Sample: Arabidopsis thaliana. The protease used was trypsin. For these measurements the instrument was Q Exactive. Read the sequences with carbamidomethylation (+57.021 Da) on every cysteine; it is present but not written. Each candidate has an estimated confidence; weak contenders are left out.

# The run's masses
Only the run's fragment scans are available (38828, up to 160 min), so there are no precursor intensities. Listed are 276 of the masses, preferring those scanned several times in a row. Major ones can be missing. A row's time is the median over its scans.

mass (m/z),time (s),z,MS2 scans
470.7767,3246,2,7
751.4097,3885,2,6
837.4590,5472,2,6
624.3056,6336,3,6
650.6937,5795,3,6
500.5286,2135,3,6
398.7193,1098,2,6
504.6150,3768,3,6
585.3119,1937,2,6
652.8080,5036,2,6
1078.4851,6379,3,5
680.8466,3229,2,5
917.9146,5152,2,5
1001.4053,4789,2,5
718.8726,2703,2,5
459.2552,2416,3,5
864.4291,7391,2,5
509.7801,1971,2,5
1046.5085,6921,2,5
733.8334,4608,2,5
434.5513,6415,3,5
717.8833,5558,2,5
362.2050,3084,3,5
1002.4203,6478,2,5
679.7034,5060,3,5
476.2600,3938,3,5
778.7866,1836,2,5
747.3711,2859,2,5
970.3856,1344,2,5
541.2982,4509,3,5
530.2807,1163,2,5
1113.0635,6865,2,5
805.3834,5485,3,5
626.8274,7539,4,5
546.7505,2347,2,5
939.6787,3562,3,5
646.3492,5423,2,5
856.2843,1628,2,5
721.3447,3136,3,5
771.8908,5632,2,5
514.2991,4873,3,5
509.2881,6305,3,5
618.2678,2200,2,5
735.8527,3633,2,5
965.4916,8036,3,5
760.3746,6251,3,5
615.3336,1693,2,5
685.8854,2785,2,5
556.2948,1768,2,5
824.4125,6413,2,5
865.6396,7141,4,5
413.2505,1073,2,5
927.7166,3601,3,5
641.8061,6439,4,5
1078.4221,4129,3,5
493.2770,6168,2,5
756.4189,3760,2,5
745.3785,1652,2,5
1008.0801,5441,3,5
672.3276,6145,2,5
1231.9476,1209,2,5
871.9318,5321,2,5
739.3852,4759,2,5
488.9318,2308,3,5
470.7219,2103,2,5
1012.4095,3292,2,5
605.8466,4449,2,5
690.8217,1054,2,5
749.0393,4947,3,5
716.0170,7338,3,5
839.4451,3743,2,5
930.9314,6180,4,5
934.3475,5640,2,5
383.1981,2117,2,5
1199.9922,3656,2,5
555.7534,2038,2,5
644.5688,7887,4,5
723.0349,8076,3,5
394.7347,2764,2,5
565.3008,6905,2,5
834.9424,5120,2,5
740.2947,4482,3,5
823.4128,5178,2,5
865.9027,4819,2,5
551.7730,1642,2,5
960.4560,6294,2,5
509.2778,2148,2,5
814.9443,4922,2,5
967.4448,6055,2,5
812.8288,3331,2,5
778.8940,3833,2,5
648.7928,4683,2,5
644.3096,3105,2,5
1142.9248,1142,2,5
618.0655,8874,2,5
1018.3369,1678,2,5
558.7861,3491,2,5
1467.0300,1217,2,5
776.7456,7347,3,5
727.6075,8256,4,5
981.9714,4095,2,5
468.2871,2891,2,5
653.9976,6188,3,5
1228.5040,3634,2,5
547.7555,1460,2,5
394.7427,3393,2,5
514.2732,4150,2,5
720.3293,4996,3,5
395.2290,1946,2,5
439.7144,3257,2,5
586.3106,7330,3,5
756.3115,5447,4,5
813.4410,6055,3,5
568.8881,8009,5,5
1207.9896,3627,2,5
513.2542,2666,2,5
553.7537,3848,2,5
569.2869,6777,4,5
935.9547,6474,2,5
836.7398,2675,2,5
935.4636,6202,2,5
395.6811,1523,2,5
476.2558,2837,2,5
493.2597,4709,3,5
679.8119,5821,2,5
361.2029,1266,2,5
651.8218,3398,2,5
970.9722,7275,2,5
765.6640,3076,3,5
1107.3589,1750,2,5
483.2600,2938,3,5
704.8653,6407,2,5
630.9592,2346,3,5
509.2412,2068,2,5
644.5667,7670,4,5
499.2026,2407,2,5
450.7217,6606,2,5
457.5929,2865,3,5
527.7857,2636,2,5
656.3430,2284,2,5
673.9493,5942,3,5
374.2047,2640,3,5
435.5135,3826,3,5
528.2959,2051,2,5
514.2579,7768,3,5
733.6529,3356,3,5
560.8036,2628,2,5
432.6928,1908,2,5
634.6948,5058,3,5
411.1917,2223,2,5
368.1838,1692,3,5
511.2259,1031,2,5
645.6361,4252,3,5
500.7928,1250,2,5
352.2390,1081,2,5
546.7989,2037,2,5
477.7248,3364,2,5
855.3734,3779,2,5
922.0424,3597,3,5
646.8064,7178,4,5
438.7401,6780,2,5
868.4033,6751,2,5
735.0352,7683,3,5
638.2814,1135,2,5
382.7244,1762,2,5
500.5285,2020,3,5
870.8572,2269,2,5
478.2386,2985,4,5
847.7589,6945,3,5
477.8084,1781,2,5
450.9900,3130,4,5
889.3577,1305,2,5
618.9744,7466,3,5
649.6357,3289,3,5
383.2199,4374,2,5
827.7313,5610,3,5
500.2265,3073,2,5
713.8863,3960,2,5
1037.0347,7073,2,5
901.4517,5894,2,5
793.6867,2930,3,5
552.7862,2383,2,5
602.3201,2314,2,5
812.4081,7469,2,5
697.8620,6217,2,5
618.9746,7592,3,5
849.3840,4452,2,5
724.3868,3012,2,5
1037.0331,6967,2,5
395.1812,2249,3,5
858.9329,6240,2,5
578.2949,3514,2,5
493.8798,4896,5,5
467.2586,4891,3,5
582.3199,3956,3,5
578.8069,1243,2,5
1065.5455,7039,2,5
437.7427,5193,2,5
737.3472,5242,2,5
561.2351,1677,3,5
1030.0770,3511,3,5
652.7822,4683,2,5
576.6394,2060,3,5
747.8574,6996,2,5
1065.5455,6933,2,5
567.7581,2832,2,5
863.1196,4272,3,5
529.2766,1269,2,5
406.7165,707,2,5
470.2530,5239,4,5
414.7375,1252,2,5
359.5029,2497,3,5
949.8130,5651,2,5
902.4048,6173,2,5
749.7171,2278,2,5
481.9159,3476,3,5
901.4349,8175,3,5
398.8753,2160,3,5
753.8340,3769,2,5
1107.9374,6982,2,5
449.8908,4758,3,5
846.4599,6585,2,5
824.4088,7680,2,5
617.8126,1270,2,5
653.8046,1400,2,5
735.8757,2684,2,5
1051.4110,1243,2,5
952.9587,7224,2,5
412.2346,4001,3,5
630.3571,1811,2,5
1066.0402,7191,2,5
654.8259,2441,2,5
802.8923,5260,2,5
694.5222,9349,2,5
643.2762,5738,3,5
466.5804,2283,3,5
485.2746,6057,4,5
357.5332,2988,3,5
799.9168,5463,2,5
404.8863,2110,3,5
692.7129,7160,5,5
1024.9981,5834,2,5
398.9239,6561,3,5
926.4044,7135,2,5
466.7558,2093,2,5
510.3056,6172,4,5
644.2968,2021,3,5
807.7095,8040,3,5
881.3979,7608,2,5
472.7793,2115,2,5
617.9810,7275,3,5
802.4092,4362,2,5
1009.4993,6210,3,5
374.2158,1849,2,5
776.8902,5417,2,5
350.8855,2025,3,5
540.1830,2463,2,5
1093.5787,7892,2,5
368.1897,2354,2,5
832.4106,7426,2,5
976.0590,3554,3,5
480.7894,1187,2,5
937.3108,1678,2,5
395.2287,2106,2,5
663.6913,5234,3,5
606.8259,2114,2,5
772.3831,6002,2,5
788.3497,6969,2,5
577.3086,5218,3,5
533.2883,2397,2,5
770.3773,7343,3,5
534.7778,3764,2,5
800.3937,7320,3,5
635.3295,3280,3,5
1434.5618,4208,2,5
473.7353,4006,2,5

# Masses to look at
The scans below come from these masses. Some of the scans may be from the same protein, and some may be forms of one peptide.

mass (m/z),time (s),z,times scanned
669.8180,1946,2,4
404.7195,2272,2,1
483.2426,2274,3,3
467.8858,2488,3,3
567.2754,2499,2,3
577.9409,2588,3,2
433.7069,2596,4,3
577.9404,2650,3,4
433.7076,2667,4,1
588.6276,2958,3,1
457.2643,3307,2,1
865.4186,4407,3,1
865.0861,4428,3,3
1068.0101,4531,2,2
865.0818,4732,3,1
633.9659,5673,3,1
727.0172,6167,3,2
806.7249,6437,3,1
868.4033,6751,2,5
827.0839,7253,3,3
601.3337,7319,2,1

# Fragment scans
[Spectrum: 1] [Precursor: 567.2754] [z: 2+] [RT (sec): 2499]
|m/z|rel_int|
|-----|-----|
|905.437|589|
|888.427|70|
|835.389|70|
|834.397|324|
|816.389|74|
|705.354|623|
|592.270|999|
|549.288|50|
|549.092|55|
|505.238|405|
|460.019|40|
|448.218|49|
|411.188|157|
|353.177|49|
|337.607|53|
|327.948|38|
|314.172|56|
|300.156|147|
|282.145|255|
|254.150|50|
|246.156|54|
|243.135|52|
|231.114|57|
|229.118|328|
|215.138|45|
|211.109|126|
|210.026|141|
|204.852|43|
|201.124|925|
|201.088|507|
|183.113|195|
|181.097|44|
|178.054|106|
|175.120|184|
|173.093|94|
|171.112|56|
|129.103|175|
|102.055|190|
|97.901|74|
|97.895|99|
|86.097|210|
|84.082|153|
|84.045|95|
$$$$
Putative peptide: EVAELSGGSER
Match probability: 0.99
Ion assignments:
ion	m/z
y6	592.27
a2	201.12
y7	705.35
y9	905.44
int. AE	201.09
y5	505.24
b2	229.12
y8	834.40
b3-18	282.15
imm L/I	86.10
a1	102.06
y1	175.12
b4-18	411.19
b3	300.16
b2-18	211.11
imm E-18	84.05
int. AE-28	173.09
y8-18	816.39
int. VA	171.11
int. AEL	314.17
int. EL	243.14
y4	448.22
y7^2+	353.18
int. EL-28	215.14

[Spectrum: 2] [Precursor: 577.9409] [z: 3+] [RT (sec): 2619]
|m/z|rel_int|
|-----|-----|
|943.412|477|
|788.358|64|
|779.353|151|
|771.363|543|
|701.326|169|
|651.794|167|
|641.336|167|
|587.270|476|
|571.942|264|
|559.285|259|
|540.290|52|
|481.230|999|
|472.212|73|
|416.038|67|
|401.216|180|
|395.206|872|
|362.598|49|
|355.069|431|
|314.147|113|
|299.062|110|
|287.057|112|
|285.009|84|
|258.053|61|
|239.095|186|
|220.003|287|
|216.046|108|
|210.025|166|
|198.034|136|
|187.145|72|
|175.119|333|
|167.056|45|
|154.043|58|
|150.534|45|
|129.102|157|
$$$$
Putative peptide: SSRVEPDGDMTRPER
Match probability: 0.99
Ion assignments:
ion	m/z
y8^2+	481.23
y6^2+	395.21
b7	771.36
b9	943.41
y10^2+	587.27
y1	175.12
precursor-18^3+	571.94
b5	559.29
y3	401.22
y12^2+	701.33
y11^2+	651.79
y5-17	641.34
b14^2+	779.35
b3-17	314.15
b9^2+	472.21
y4-17	540.29

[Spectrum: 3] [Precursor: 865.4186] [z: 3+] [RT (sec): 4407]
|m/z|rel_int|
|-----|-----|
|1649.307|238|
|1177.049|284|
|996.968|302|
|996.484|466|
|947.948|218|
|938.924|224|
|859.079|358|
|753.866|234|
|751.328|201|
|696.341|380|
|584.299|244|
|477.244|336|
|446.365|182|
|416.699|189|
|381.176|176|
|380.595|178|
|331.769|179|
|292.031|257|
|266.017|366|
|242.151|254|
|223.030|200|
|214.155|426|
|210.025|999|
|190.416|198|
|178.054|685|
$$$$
Putative peptide: QLSSSVVQEEN(+0.98)GNASDQITKGASSR with an M+1 precursor
Match probability: 0.55
Ion assignments:
ion	m/z
y19^2+	996.48
a2	214.16
y14^2+	696.34
precursor-18^3+	859.08
y5	477.24
b2	242.15
b6-18	584.30
y15^2+	753.87

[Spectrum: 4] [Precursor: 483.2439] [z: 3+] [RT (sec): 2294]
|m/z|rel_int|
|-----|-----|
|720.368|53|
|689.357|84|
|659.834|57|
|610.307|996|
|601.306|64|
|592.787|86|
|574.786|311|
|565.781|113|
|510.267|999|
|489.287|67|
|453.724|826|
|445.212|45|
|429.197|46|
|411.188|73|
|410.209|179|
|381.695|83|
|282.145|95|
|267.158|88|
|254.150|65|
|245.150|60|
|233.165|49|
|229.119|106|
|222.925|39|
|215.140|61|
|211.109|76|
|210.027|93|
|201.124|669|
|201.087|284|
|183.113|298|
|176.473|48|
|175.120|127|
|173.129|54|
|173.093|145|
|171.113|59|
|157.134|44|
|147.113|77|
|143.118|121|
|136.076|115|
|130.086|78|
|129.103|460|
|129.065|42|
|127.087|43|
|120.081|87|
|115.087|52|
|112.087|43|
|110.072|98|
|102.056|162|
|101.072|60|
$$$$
Against scan 1, this peptide measures about 314.17 Da heavier. Shared peaks include that scan's b2 and y1. Shifted by that mass, divided by the ion's charge: scan 1's y7^2+ to 510.27 (y10^2+ here).
Putative peptide: EVAELSGGSERGTR
Match probability: 0.99
Ion assignments:
ion	m/z
y10^2+	510.27
y12^2+	610.31
y9^2+	453.72
a2	201.12
y11^2+	574.79
int. AE	201.09
y8^2+	410.21
a1	102.06
int. AE-28	173.09
y1	175.12
int. VA-28	143.12
y11-18^2+	565.78
b2	229.12
b3-18	282.15
y7^2+	381.70
b2-18	211.11
b4-18	411.19
y4	489.29
y5-17	601.31
y4^2+	245.15
int. VA	171.11
y13^2+	659.83
b4	429.20
y9-17^2+	445.21
imm R-17	112.09

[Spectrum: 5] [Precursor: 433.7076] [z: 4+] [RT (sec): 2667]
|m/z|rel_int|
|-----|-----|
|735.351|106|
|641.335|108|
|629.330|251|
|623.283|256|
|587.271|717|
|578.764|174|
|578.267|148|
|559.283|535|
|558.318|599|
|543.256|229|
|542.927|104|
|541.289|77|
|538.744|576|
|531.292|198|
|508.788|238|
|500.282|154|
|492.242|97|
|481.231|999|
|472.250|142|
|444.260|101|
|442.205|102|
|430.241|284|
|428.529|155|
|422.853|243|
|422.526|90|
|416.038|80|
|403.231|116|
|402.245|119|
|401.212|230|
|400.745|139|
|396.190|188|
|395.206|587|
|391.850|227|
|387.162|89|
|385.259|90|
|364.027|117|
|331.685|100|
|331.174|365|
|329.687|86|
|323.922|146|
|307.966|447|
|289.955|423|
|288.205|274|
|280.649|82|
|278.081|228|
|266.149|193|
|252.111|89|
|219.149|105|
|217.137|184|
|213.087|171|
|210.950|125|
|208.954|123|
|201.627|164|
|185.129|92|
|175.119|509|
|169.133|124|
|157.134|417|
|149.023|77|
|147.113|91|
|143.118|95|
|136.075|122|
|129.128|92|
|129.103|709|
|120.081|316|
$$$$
The same neutral mass as scan 2, at another charge. Recurring here: scan 2's b5, y1, y3, y6^2+, y8^2+ and y10^2+.
Putative peptide: SSRVEPDGDMTRPER
Match probability: 0.99
Ion assignments:
ion	m/z
y8^2+	481.23
y10^2+	587.27
y6^2+	395.21
y9^2+	538.74
b5	559.28
y1	175.12
b3	331.17
b4	430.24
y3	401.21
y10^3+	391.85
a5	531.29
y10-18^2+ 13C	578.76
y10-18^2+	578.27
int. SRVE	472.25
a4	402.25
y5-17	641.34
y5^2+	329.69

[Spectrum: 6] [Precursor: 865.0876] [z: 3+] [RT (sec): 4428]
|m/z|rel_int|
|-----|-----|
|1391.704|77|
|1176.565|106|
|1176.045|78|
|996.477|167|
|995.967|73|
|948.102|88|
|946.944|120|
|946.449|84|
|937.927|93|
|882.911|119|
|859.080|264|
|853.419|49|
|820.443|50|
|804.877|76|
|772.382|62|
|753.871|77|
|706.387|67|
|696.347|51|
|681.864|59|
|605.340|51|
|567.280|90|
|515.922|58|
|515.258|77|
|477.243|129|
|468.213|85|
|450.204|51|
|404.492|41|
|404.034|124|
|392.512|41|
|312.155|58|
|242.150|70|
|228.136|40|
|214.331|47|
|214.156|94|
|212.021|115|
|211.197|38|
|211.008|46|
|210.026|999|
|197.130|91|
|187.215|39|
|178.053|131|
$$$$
Putative peptide: QLSSSVVQEEN(+0.98)GNASDQITKGASSR
Match probability: 0.85
Ion assignments:
ion	m/z
precursor-18^3+	859.08
y19^2+	996.48
y5	477.24
y18^2+	946.94
y17^2+	882.91
y23^2+	1176.57
a2	214.16
y18-18^2+	937.93
y14	1391.70
y15^2+	753.87
b2	242.15
y7	706.39
b3-17	312.16
y6	605.34
y14^2+	696.35

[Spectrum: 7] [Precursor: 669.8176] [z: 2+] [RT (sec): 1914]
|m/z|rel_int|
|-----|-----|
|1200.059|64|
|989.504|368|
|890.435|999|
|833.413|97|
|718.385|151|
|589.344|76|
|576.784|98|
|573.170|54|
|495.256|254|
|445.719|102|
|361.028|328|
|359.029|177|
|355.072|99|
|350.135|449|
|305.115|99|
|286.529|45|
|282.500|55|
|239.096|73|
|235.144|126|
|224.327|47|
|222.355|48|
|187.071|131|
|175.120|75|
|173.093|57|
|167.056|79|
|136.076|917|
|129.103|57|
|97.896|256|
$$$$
Putative peptide: DAYVGDEAQSKR
Match probability: 0.99
Ion assignments:
ion	m/z
y8	890.44
imm Y	136.08
b3	350.14
y9	989.50
y9^2+	495.26
y6	718.39
b2	187.07
y8^2+	445.72
y10^2+	576.78
y7	833.41
y5	589.34
y1	175.12

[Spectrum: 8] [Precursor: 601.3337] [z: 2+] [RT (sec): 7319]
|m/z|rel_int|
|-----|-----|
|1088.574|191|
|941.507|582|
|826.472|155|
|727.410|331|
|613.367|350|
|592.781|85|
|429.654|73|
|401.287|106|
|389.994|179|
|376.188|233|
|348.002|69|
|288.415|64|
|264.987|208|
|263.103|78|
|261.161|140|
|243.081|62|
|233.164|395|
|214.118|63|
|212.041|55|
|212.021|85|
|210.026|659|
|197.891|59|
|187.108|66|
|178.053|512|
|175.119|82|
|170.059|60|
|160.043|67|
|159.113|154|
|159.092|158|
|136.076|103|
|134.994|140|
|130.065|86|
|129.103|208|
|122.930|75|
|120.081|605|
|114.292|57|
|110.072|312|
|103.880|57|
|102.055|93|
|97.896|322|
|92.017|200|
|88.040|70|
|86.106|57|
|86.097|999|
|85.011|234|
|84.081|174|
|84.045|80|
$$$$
Putative peptide: IFDVNPDILR
Match probability: 0.99
Ion assignments:
ion	m/z
imm L/I	86.10
imm F	120.08
y8	941.51
a2	233.16
y5	613.37
y6	727.41
b3	376.19
y9	1088.57
y7	826.47
b2	261.16
y3	401.29
y1	175.12
int. FD	263.10
imm D	88.04
int. VN	214.12

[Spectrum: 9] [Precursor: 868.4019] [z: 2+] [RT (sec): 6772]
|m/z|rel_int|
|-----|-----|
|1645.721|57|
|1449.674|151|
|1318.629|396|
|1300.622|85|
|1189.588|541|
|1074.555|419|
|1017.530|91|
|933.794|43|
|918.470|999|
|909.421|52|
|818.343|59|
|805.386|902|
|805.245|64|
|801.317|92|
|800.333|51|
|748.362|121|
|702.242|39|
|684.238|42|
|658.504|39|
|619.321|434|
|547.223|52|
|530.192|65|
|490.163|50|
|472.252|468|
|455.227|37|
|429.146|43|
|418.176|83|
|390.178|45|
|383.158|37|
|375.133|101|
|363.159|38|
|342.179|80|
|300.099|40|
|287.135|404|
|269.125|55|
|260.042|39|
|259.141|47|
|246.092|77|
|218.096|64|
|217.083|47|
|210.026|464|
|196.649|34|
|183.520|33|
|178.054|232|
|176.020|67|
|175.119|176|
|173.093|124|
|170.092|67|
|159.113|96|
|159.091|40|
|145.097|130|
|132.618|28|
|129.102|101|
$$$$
Putative peptide: TANMEDGVLGEFPAER
Match probability: 0.99
Ion assignments:
ion	m/z
y8	918.47
y7	805.39
y11	1189.59
y4	472.25
y5	619.32
y10	1074.56
b3	287.14
y12	1318.63
y1	175.12
y13	1449.67
a2	145.10
b2	173.09
y6	748.36
int. NME	375.13
b8-17	801.32
y9	1017.53
y12-18	1300.62
b4	418.18
int. NM	246.09
b5-17	530.19
int. NM-28	218.10
b8	818.34
b3-18	269.13
b5	547.22
b8-18	800.33
int. NMED	490.16
a3	259.14
a4	390.18
b7-17	702.24
y4-17	455.23

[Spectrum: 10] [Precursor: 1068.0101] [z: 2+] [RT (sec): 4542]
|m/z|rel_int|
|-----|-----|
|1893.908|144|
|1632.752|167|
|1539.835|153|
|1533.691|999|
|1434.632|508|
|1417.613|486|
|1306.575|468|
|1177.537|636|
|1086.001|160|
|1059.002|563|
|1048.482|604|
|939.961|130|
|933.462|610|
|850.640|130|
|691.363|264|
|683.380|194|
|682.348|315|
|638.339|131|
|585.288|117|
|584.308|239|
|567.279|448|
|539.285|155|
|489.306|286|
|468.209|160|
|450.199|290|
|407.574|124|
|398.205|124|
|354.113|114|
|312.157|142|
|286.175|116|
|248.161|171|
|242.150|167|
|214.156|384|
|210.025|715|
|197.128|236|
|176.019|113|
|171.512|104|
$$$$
Putative peptide: QLSSSVVQEEN(+0.98)GNASDQITK
Match probability: 0.99
Ion assignments:
ion	m/z
y14	1533.69
y11	1177.54
y9	933.46
y10	1048.48
precursor-18^2+	1059.00
y13	1434.63
y13-17	1417.61
y12	1306.58
a2	214.16
y4	489.31
y6	691.36
b6-18	584.31
b7-18	683.38
y2	248.16
y15	1632.75
b2	242.15
b3-17	312.16
b4-18	398.21
b6-17	585.29
int. SVV	286.18

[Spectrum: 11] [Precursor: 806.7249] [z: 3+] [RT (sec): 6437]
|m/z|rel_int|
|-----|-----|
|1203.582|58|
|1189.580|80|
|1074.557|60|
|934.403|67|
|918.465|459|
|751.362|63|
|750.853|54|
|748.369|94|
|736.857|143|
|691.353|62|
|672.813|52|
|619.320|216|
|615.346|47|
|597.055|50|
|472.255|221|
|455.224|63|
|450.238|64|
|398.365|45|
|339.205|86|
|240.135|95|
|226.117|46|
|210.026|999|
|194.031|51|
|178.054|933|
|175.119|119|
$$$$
Compared with scan 9, this peptide measures about 682.36 Da heavier. Recurring here: scan 9's y1, y4, y5, y6, y8, y10 and y11.
Putative peptide: (-17.03)-QKVSEKTANMEDGVLGEFPAER
Match probability: 0.90
Ion assignments:
ion	m/z
y8	918.47
y4	472.26
y5	619.32
y1	175.12
b2	240.14
y6	748.37
b3	339.21
y11	1189.58
y4-17	455.22
y10	1074.56
b14^2+	750.85
b12^2+	672.81

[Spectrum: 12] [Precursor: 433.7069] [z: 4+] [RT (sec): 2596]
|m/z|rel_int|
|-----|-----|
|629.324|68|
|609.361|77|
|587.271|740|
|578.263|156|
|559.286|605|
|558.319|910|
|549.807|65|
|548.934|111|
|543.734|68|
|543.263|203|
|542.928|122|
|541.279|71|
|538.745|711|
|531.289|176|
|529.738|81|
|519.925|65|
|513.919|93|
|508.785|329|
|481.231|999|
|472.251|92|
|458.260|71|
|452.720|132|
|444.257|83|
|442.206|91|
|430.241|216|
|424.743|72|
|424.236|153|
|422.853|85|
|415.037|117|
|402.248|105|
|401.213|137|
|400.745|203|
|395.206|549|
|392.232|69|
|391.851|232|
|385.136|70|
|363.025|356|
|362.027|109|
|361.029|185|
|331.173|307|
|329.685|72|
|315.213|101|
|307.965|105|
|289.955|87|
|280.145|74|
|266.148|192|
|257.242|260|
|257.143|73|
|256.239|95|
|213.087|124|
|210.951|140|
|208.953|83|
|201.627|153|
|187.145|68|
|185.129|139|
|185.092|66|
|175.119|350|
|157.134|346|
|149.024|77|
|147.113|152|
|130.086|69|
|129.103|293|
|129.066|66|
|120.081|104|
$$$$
The same neutral mass as scan 2, at another charge and at about the same time. The peaks in common include scan 2's b5, y1, y3, y6^2+, y8^2+ and y10^2+.
Putative peptide: SSRVEPDGDMTRPER
Match probability: 0.99
Ion assignments:
ion	m/z
y8^2+	481.23
y10^2+	587.27
y9^2+	538.75
b5	559.29
y6^2+	395.21
y1	175.12
b3	331.17
y10^3+	391.85
b4	430.24
a5	531.29
y10-18^2+	578.26
y3	401.21
y7^2+	452.72
int. PD	213.09
y14^3+	548.93
a4	402.25
int. SRVE	472.25
y9-18^2+	529.74
b5^2+	280.15
y5^2+	329.69
b5-18	541.28
int. PDGD	385.14
int. PD-28	185.09
y13^3+	519.93

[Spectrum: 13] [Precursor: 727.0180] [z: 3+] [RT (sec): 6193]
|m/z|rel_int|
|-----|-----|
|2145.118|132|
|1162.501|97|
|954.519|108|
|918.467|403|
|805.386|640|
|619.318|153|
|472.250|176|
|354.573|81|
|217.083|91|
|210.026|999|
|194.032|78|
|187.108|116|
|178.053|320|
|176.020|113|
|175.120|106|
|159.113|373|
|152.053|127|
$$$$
Compared with scan 9, this peptide measures about 443.24 Da heavier. Recurring here: scan 9's y1, y4, y5, y7 and y8.
Putative peptide: VSEKTANMEDGVLGEFPAER
Match probability: 0.90
Ion assignments:
ion	m/z
y7	805.39
y8	918.47
a2	159.11
y4	472.25
y5	619.32
b2	187.11
y1	175.12
b11	1162.50
int. SE	217.08

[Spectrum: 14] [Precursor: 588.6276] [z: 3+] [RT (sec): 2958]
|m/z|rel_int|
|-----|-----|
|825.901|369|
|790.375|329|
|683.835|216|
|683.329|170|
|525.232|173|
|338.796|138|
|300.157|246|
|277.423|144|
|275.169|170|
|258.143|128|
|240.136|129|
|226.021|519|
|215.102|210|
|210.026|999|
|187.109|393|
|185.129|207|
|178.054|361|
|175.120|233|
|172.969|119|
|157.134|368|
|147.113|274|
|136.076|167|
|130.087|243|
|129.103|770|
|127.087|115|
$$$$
Putative peptide: IADVSDSDTSQKELQK
Match probability: 0.90
Ion assignments:
ion	m/z
y1-18	129.10
y15^2+	825.90
a2	157.13
y14^2+	790.38
y1	147.11
b3	300.16
y1-17	130.09
y12^2+ 13C	683.84
b2	185.13
y2	275.17
y12^2+	683.33
y2-17	258.14

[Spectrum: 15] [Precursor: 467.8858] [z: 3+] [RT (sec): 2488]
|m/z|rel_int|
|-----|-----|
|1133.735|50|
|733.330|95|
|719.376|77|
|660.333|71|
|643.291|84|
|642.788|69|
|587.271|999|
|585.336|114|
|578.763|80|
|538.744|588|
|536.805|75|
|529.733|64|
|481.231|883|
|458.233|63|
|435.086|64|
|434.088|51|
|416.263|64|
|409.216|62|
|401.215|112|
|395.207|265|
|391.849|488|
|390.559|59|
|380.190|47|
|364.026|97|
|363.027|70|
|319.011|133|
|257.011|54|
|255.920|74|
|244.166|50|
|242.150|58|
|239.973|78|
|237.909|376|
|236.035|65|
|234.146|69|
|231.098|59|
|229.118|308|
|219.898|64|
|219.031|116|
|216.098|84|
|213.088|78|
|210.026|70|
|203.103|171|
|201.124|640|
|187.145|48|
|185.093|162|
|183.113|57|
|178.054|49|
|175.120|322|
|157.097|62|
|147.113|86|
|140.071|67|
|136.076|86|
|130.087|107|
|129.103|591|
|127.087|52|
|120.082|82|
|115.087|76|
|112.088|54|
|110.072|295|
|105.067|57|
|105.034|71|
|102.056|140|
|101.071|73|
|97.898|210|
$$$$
Relative to scan 12, this peptide measures about 330.16 Da lighter. Shared peaks include scan 12's y1, y3, y6^2+, y8^2+, y9^2+, y10^2+ and y10^3+. Moved by the same mass: that scan's b5 to 229.12 (b2 here).
Putative peptide: VEPDGDMTRPER
Match probability: 0.99
Ion assignments:
ion	m/z
y10^2+	587.27
y8^2+	481.23
a2	201.12
y9^2+	538.74
y10^3+	391.85
y1	175.12
b2	229.12
y6^2+	395.21
int. PD-28	185.09
imm E	102.06
y3	401.22
y11-18^2+ 13C	643.29
y10-17^2+	578.76
int. PD	213.09
y11-18^2+	642.79
y9-18^2+	529.73
imm R-17	112.09

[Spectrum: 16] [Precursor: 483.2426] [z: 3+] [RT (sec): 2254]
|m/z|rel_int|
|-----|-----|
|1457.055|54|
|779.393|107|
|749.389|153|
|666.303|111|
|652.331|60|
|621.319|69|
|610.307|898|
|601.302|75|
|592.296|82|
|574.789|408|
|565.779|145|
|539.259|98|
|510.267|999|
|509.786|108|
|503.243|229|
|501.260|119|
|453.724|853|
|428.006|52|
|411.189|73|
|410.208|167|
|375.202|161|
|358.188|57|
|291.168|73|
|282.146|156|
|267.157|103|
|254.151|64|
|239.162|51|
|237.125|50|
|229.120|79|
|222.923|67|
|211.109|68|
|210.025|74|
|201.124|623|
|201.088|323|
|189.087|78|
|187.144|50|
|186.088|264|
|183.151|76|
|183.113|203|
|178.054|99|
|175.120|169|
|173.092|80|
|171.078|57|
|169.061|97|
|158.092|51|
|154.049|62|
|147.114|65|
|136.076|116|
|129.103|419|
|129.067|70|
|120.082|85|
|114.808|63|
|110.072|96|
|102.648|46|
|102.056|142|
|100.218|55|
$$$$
The same precursor as scan 4. Shared peaks include that scan's b2, y1, y8^2+, y9^2+, y10^2+, y11^2+ and y12^2+.
Putative peptide: EVAELSGGSERGTR
Match probability: 0.90
Ion assignments:
ion	m/z
y10^2+	510.27
y12^2+	610.31
y9^2+	453.72
a2	201.12
y11^2+	574.79
int. AE	201.09
y1	175.12
y8^2+	410.21
b3-18	282.15
y11-18^2+	565.78
a1	102.06
y10-18^2+	501.26
int. AE-28	173.09
b2	229.12
y5-17	601.30
b4-18	411.19
b2-18	211.11
y1-17	158.09

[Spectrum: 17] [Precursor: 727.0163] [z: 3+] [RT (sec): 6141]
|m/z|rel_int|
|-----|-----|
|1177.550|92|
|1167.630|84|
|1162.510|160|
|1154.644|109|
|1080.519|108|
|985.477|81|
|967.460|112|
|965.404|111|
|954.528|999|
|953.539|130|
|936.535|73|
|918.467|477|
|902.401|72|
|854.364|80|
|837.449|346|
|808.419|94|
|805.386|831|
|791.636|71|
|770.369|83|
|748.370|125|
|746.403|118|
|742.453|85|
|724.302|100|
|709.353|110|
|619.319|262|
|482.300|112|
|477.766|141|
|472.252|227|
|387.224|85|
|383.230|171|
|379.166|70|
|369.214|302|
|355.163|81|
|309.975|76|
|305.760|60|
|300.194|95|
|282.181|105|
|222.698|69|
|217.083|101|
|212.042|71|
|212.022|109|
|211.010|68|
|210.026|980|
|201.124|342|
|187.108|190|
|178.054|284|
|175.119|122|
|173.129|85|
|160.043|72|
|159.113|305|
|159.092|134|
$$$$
Same precursor as scan 13. The peaks in common include scan 13's b2, b11, y1, y4, y5, y7 and y8.
Putative peptide: VSEKTANMEDGVLGEFPAER
Match probability: 0.90
Ion assignments:
ion	m/z
y7	805.39
y8	918.47
a2	159.11
y5	619.32
y4	472.25
b2	187.11
b11	1162.51
y6	748.37
y1	175.12

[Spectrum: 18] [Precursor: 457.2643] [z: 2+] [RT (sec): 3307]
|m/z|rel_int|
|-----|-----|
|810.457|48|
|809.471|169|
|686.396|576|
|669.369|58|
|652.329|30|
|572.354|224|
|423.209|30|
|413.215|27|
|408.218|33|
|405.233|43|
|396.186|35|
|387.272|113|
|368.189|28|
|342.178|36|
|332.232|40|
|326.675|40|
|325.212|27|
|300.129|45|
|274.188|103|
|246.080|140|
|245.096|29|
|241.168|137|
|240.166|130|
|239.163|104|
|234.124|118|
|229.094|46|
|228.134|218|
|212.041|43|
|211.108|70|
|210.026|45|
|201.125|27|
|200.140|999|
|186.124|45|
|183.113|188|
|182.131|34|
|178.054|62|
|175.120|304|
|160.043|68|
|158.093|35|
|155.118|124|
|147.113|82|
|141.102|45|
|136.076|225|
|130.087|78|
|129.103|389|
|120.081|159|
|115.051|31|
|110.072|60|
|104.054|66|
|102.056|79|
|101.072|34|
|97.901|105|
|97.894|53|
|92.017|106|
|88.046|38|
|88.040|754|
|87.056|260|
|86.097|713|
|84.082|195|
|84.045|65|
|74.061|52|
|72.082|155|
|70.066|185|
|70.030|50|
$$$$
Putative peptide: NLNNALVR
Match probability: 0.99
Ion assignments:
ion	m/z
a2	200.14
imm L/I	86.10
y6	686.40
y1	175.12
a1	87.06
y5	572.35
b2	228.13
imm V	72.08
y3	387.27
y2	274.19
b2-17	211.11
y6-17	669.37
int. NN	229.09
int. NNA	300.13
b3	342.18
y1-17	158.09
int. LNNA	413.22

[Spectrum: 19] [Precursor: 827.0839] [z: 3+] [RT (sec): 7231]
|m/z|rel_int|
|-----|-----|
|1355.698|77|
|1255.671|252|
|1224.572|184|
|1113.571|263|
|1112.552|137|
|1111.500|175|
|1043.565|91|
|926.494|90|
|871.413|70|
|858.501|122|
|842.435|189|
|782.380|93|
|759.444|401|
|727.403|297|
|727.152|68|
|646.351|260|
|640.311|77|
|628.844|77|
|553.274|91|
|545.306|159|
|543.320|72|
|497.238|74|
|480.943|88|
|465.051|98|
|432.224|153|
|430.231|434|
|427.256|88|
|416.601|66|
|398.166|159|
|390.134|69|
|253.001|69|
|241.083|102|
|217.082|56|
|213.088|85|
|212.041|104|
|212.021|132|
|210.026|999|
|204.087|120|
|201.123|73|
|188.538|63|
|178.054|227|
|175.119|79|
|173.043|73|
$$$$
Putative peptide: SSSSVEKNYELPDGQVITIGAER
Match probability: 0.90
Ion assignments:
ion	m/z
y7	759.44
y6	646.35
y12	1255.67
b11	1224.57
b10	1111.50
int. PDGQ	398.17
y5	545.31
y4	432.22
y8	858.50
y10	1043.57
y1	175.12
int. PDGQV	497.24

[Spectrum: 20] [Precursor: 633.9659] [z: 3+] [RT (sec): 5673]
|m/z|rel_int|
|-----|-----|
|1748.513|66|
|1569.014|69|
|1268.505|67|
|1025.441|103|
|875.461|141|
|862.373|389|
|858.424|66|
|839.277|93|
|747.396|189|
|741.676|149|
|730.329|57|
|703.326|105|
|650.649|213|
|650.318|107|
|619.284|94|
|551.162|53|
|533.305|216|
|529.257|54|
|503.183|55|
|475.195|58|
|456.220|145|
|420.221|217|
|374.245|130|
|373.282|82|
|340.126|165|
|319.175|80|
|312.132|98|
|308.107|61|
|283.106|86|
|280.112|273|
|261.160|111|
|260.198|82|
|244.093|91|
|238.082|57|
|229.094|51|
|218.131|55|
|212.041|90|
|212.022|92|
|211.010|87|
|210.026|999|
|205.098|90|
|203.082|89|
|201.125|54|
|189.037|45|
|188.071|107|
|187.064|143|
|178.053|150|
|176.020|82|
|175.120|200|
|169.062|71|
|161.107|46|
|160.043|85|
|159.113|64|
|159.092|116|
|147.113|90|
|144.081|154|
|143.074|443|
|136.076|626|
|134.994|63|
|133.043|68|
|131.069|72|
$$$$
Putative peptide: RSPDYQDYQDVITGSR
Match probability: 0.99
Ion assignments:
ion	m/z
imm Y	136.08
b7	862.37
y4	420.22
y5	533.31
y1	175.12
y7	747.40
b4	456.22
y8	875.46
b8	1025.44
b5	619.28
y3	319.18
b10	1268.51
y8-17	858.42
b6-17	730.33

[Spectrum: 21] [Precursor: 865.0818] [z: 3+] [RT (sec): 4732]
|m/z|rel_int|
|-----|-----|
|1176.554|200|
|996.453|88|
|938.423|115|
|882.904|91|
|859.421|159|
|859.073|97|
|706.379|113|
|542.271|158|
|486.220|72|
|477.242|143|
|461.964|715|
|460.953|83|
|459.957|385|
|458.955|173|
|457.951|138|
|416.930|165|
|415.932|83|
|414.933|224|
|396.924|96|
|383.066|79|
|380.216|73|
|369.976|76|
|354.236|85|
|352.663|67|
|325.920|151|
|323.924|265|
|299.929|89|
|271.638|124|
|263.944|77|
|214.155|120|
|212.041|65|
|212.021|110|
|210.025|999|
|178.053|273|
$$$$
Putative peptide: QLSSSVVQEEN(+0.98)GNASDQITKGASSR
Match probability: 0.40
Also possible: QLSSSVVQEENGN(+0.98)ASDQITKGASSR 0.10
Ion assignments (first sequence):
ion	m/z
y23^2+	1176.55
precursor-17^3+	859.42
y5	477.24
a2	214.16
y18-17^2+	938.42
y7	706.38
precursor-18^3+	859.07
y17^2+	882.90
y19^2+	996.45
b5-17	486.22

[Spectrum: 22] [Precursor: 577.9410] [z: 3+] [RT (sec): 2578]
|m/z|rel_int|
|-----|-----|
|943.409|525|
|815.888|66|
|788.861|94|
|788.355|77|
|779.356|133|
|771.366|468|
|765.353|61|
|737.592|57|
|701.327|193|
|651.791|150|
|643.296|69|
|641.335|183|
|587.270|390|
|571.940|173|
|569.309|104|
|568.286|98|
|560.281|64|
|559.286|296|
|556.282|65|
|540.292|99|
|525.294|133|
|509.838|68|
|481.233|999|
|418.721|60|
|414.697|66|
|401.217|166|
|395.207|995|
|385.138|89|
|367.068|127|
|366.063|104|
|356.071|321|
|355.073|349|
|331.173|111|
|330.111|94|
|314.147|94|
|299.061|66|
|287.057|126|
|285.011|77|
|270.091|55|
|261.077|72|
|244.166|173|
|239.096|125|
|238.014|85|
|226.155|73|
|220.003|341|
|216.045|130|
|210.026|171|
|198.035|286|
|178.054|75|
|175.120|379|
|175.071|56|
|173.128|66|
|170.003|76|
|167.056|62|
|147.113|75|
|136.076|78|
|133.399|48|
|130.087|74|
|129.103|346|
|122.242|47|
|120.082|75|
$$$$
The same neutral mass as scan 5, in a different charge state. Recurring here: scan 5's b3, b5, y1, y3, y6^2+, y8^2+ and y10^2+.
Putative peptide: SSRVEPDGDMTRPER
Match probability: 0.99
Ion assignments:
ion	m/z
y8^2+	481.23
y6^2+	395.21
b9	943.41
b7	771.37
y10^2+	587.27
y1	175.12
b5	559.29
y12^2+	701.33
y5-17	641.34
precursor-18^3+	571.94
y3	401.22
y11^2+	651.79
b14^2+	779.36
b3	331.17
y4-17	540.29
b3-17	314.15
int. PDGD	385.14
b8^2+	414.70
b2	175.07

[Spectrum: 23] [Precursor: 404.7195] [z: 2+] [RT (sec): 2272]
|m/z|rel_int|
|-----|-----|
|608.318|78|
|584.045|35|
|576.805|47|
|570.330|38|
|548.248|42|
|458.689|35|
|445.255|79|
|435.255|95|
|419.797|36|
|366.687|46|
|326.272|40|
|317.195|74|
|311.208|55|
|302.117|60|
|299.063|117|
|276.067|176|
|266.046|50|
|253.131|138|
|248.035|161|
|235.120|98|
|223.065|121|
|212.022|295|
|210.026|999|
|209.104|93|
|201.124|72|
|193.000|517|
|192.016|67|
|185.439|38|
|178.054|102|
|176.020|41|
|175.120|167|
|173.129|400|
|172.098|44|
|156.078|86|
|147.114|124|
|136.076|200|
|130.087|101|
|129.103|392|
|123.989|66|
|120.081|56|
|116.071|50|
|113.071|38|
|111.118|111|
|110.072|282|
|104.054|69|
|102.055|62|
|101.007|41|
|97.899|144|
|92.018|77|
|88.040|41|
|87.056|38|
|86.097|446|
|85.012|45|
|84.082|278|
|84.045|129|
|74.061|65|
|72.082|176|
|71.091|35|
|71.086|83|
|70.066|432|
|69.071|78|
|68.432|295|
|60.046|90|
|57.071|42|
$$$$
Putative peptide: SLYQAAR
Match probability: 0.90
Ion assignments:
ion	m/z
imm L/I	86.10
a2	173.13
imm Y	136.08
y1	175.12
imm Q-17	84.05
imm S	60.05
y4	445.26
y5	608.32
y3	317.20
b2	201.12

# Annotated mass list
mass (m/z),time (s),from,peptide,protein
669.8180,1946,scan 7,DAYVGDEAQSKR,ACT7 (or a close relative)
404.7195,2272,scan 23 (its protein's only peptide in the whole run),SLYQAAR,PNM1 (rests on one peptide)
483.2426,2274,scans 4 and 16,EVAELSGGSERGTR,MYN8.5
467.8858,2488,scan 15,VEPDGDMTRPER,MYN8.5
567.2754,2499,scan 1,EVAELSGGSER,MYN8.5
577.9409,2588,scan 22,SSRVEPDGDMTRPER,MYN8.5
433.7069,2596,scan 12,SSRVEPDGDMTRPER,MYN8.5
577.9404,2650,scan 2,SSRVEPDGDMTRPER,MYN8.5
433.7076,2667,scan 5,SSRVEPDGDMTRPER,MYN8.5
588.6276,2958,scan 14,IADVSDSDTSQKELQK,MYN8.5
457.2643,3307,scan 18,NLNNALVR,"glucan endo-1,3-beta-D-glucosidase (A0A178VAF7)"
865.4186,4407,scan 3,QLSSSVVQEEN(+0.98)GNASDQITKGASSR with an M+1 precursor (uncertain),"MYN8.5, if the peptide is right"
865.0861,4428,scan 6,QLSSSVVQEEN(+0.98)GNASDQITKGASSR,MYN8.5
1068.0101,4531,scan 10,QLSSSVVQEEN(+0.98)GNASDQITK,MYN8.5
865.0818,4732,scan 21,QLSSSVVQEEN(+0.98)GNASDQITKGASSR (only a guess),"MYN8.5, if the peptide is right"
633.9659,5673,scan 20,RSPDYQDYQDVITGSR,MYN8.5
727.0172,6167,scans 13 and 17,VSEKTANMEDGVLGEFPAER,MYN8.5
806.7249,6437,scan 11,(-17.03)-QKVSEKTANMEDGVLGEFPAER,MYN8.5
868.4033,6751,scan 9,TANMEDGVLGEFPAER,MYN8.5
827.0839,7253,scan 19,SSSSVEKNYELPDGQVITIGAER,ACT7
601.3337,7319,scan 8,IFDVNPDILR,"glucan endo-1,3-beta-D-glucosidase (A0A178VAF7)"

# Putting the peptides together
- Scans 1, 2, 4, 5, 6, 9, 10, 11, 12, 13, 14, 15, 16, 17, 20 and 22: 11 peptides of LOW protein: zinc finger CCCH domain protein (MYN8.5, Q9LV05). These scans cover residues 426-517 and 985-1000 of its 1181 residues. Scans 3 and 21 may belong here too.
- Scans 7 and 19: 2 peptides of Actin-7 (ACT7, P53492). These scans cover residues 53-64 and 234-256 of its 377 residues. 1 of the peptides could also come from a close relative.
- Scans 8 and 18: 2 peptides of glucan endo-1,3-beta-D-glucosidase (AXX17_At3g50020, A0A178VAF7). These scans cover residues 60-69 and 140-147 of its 449 residues.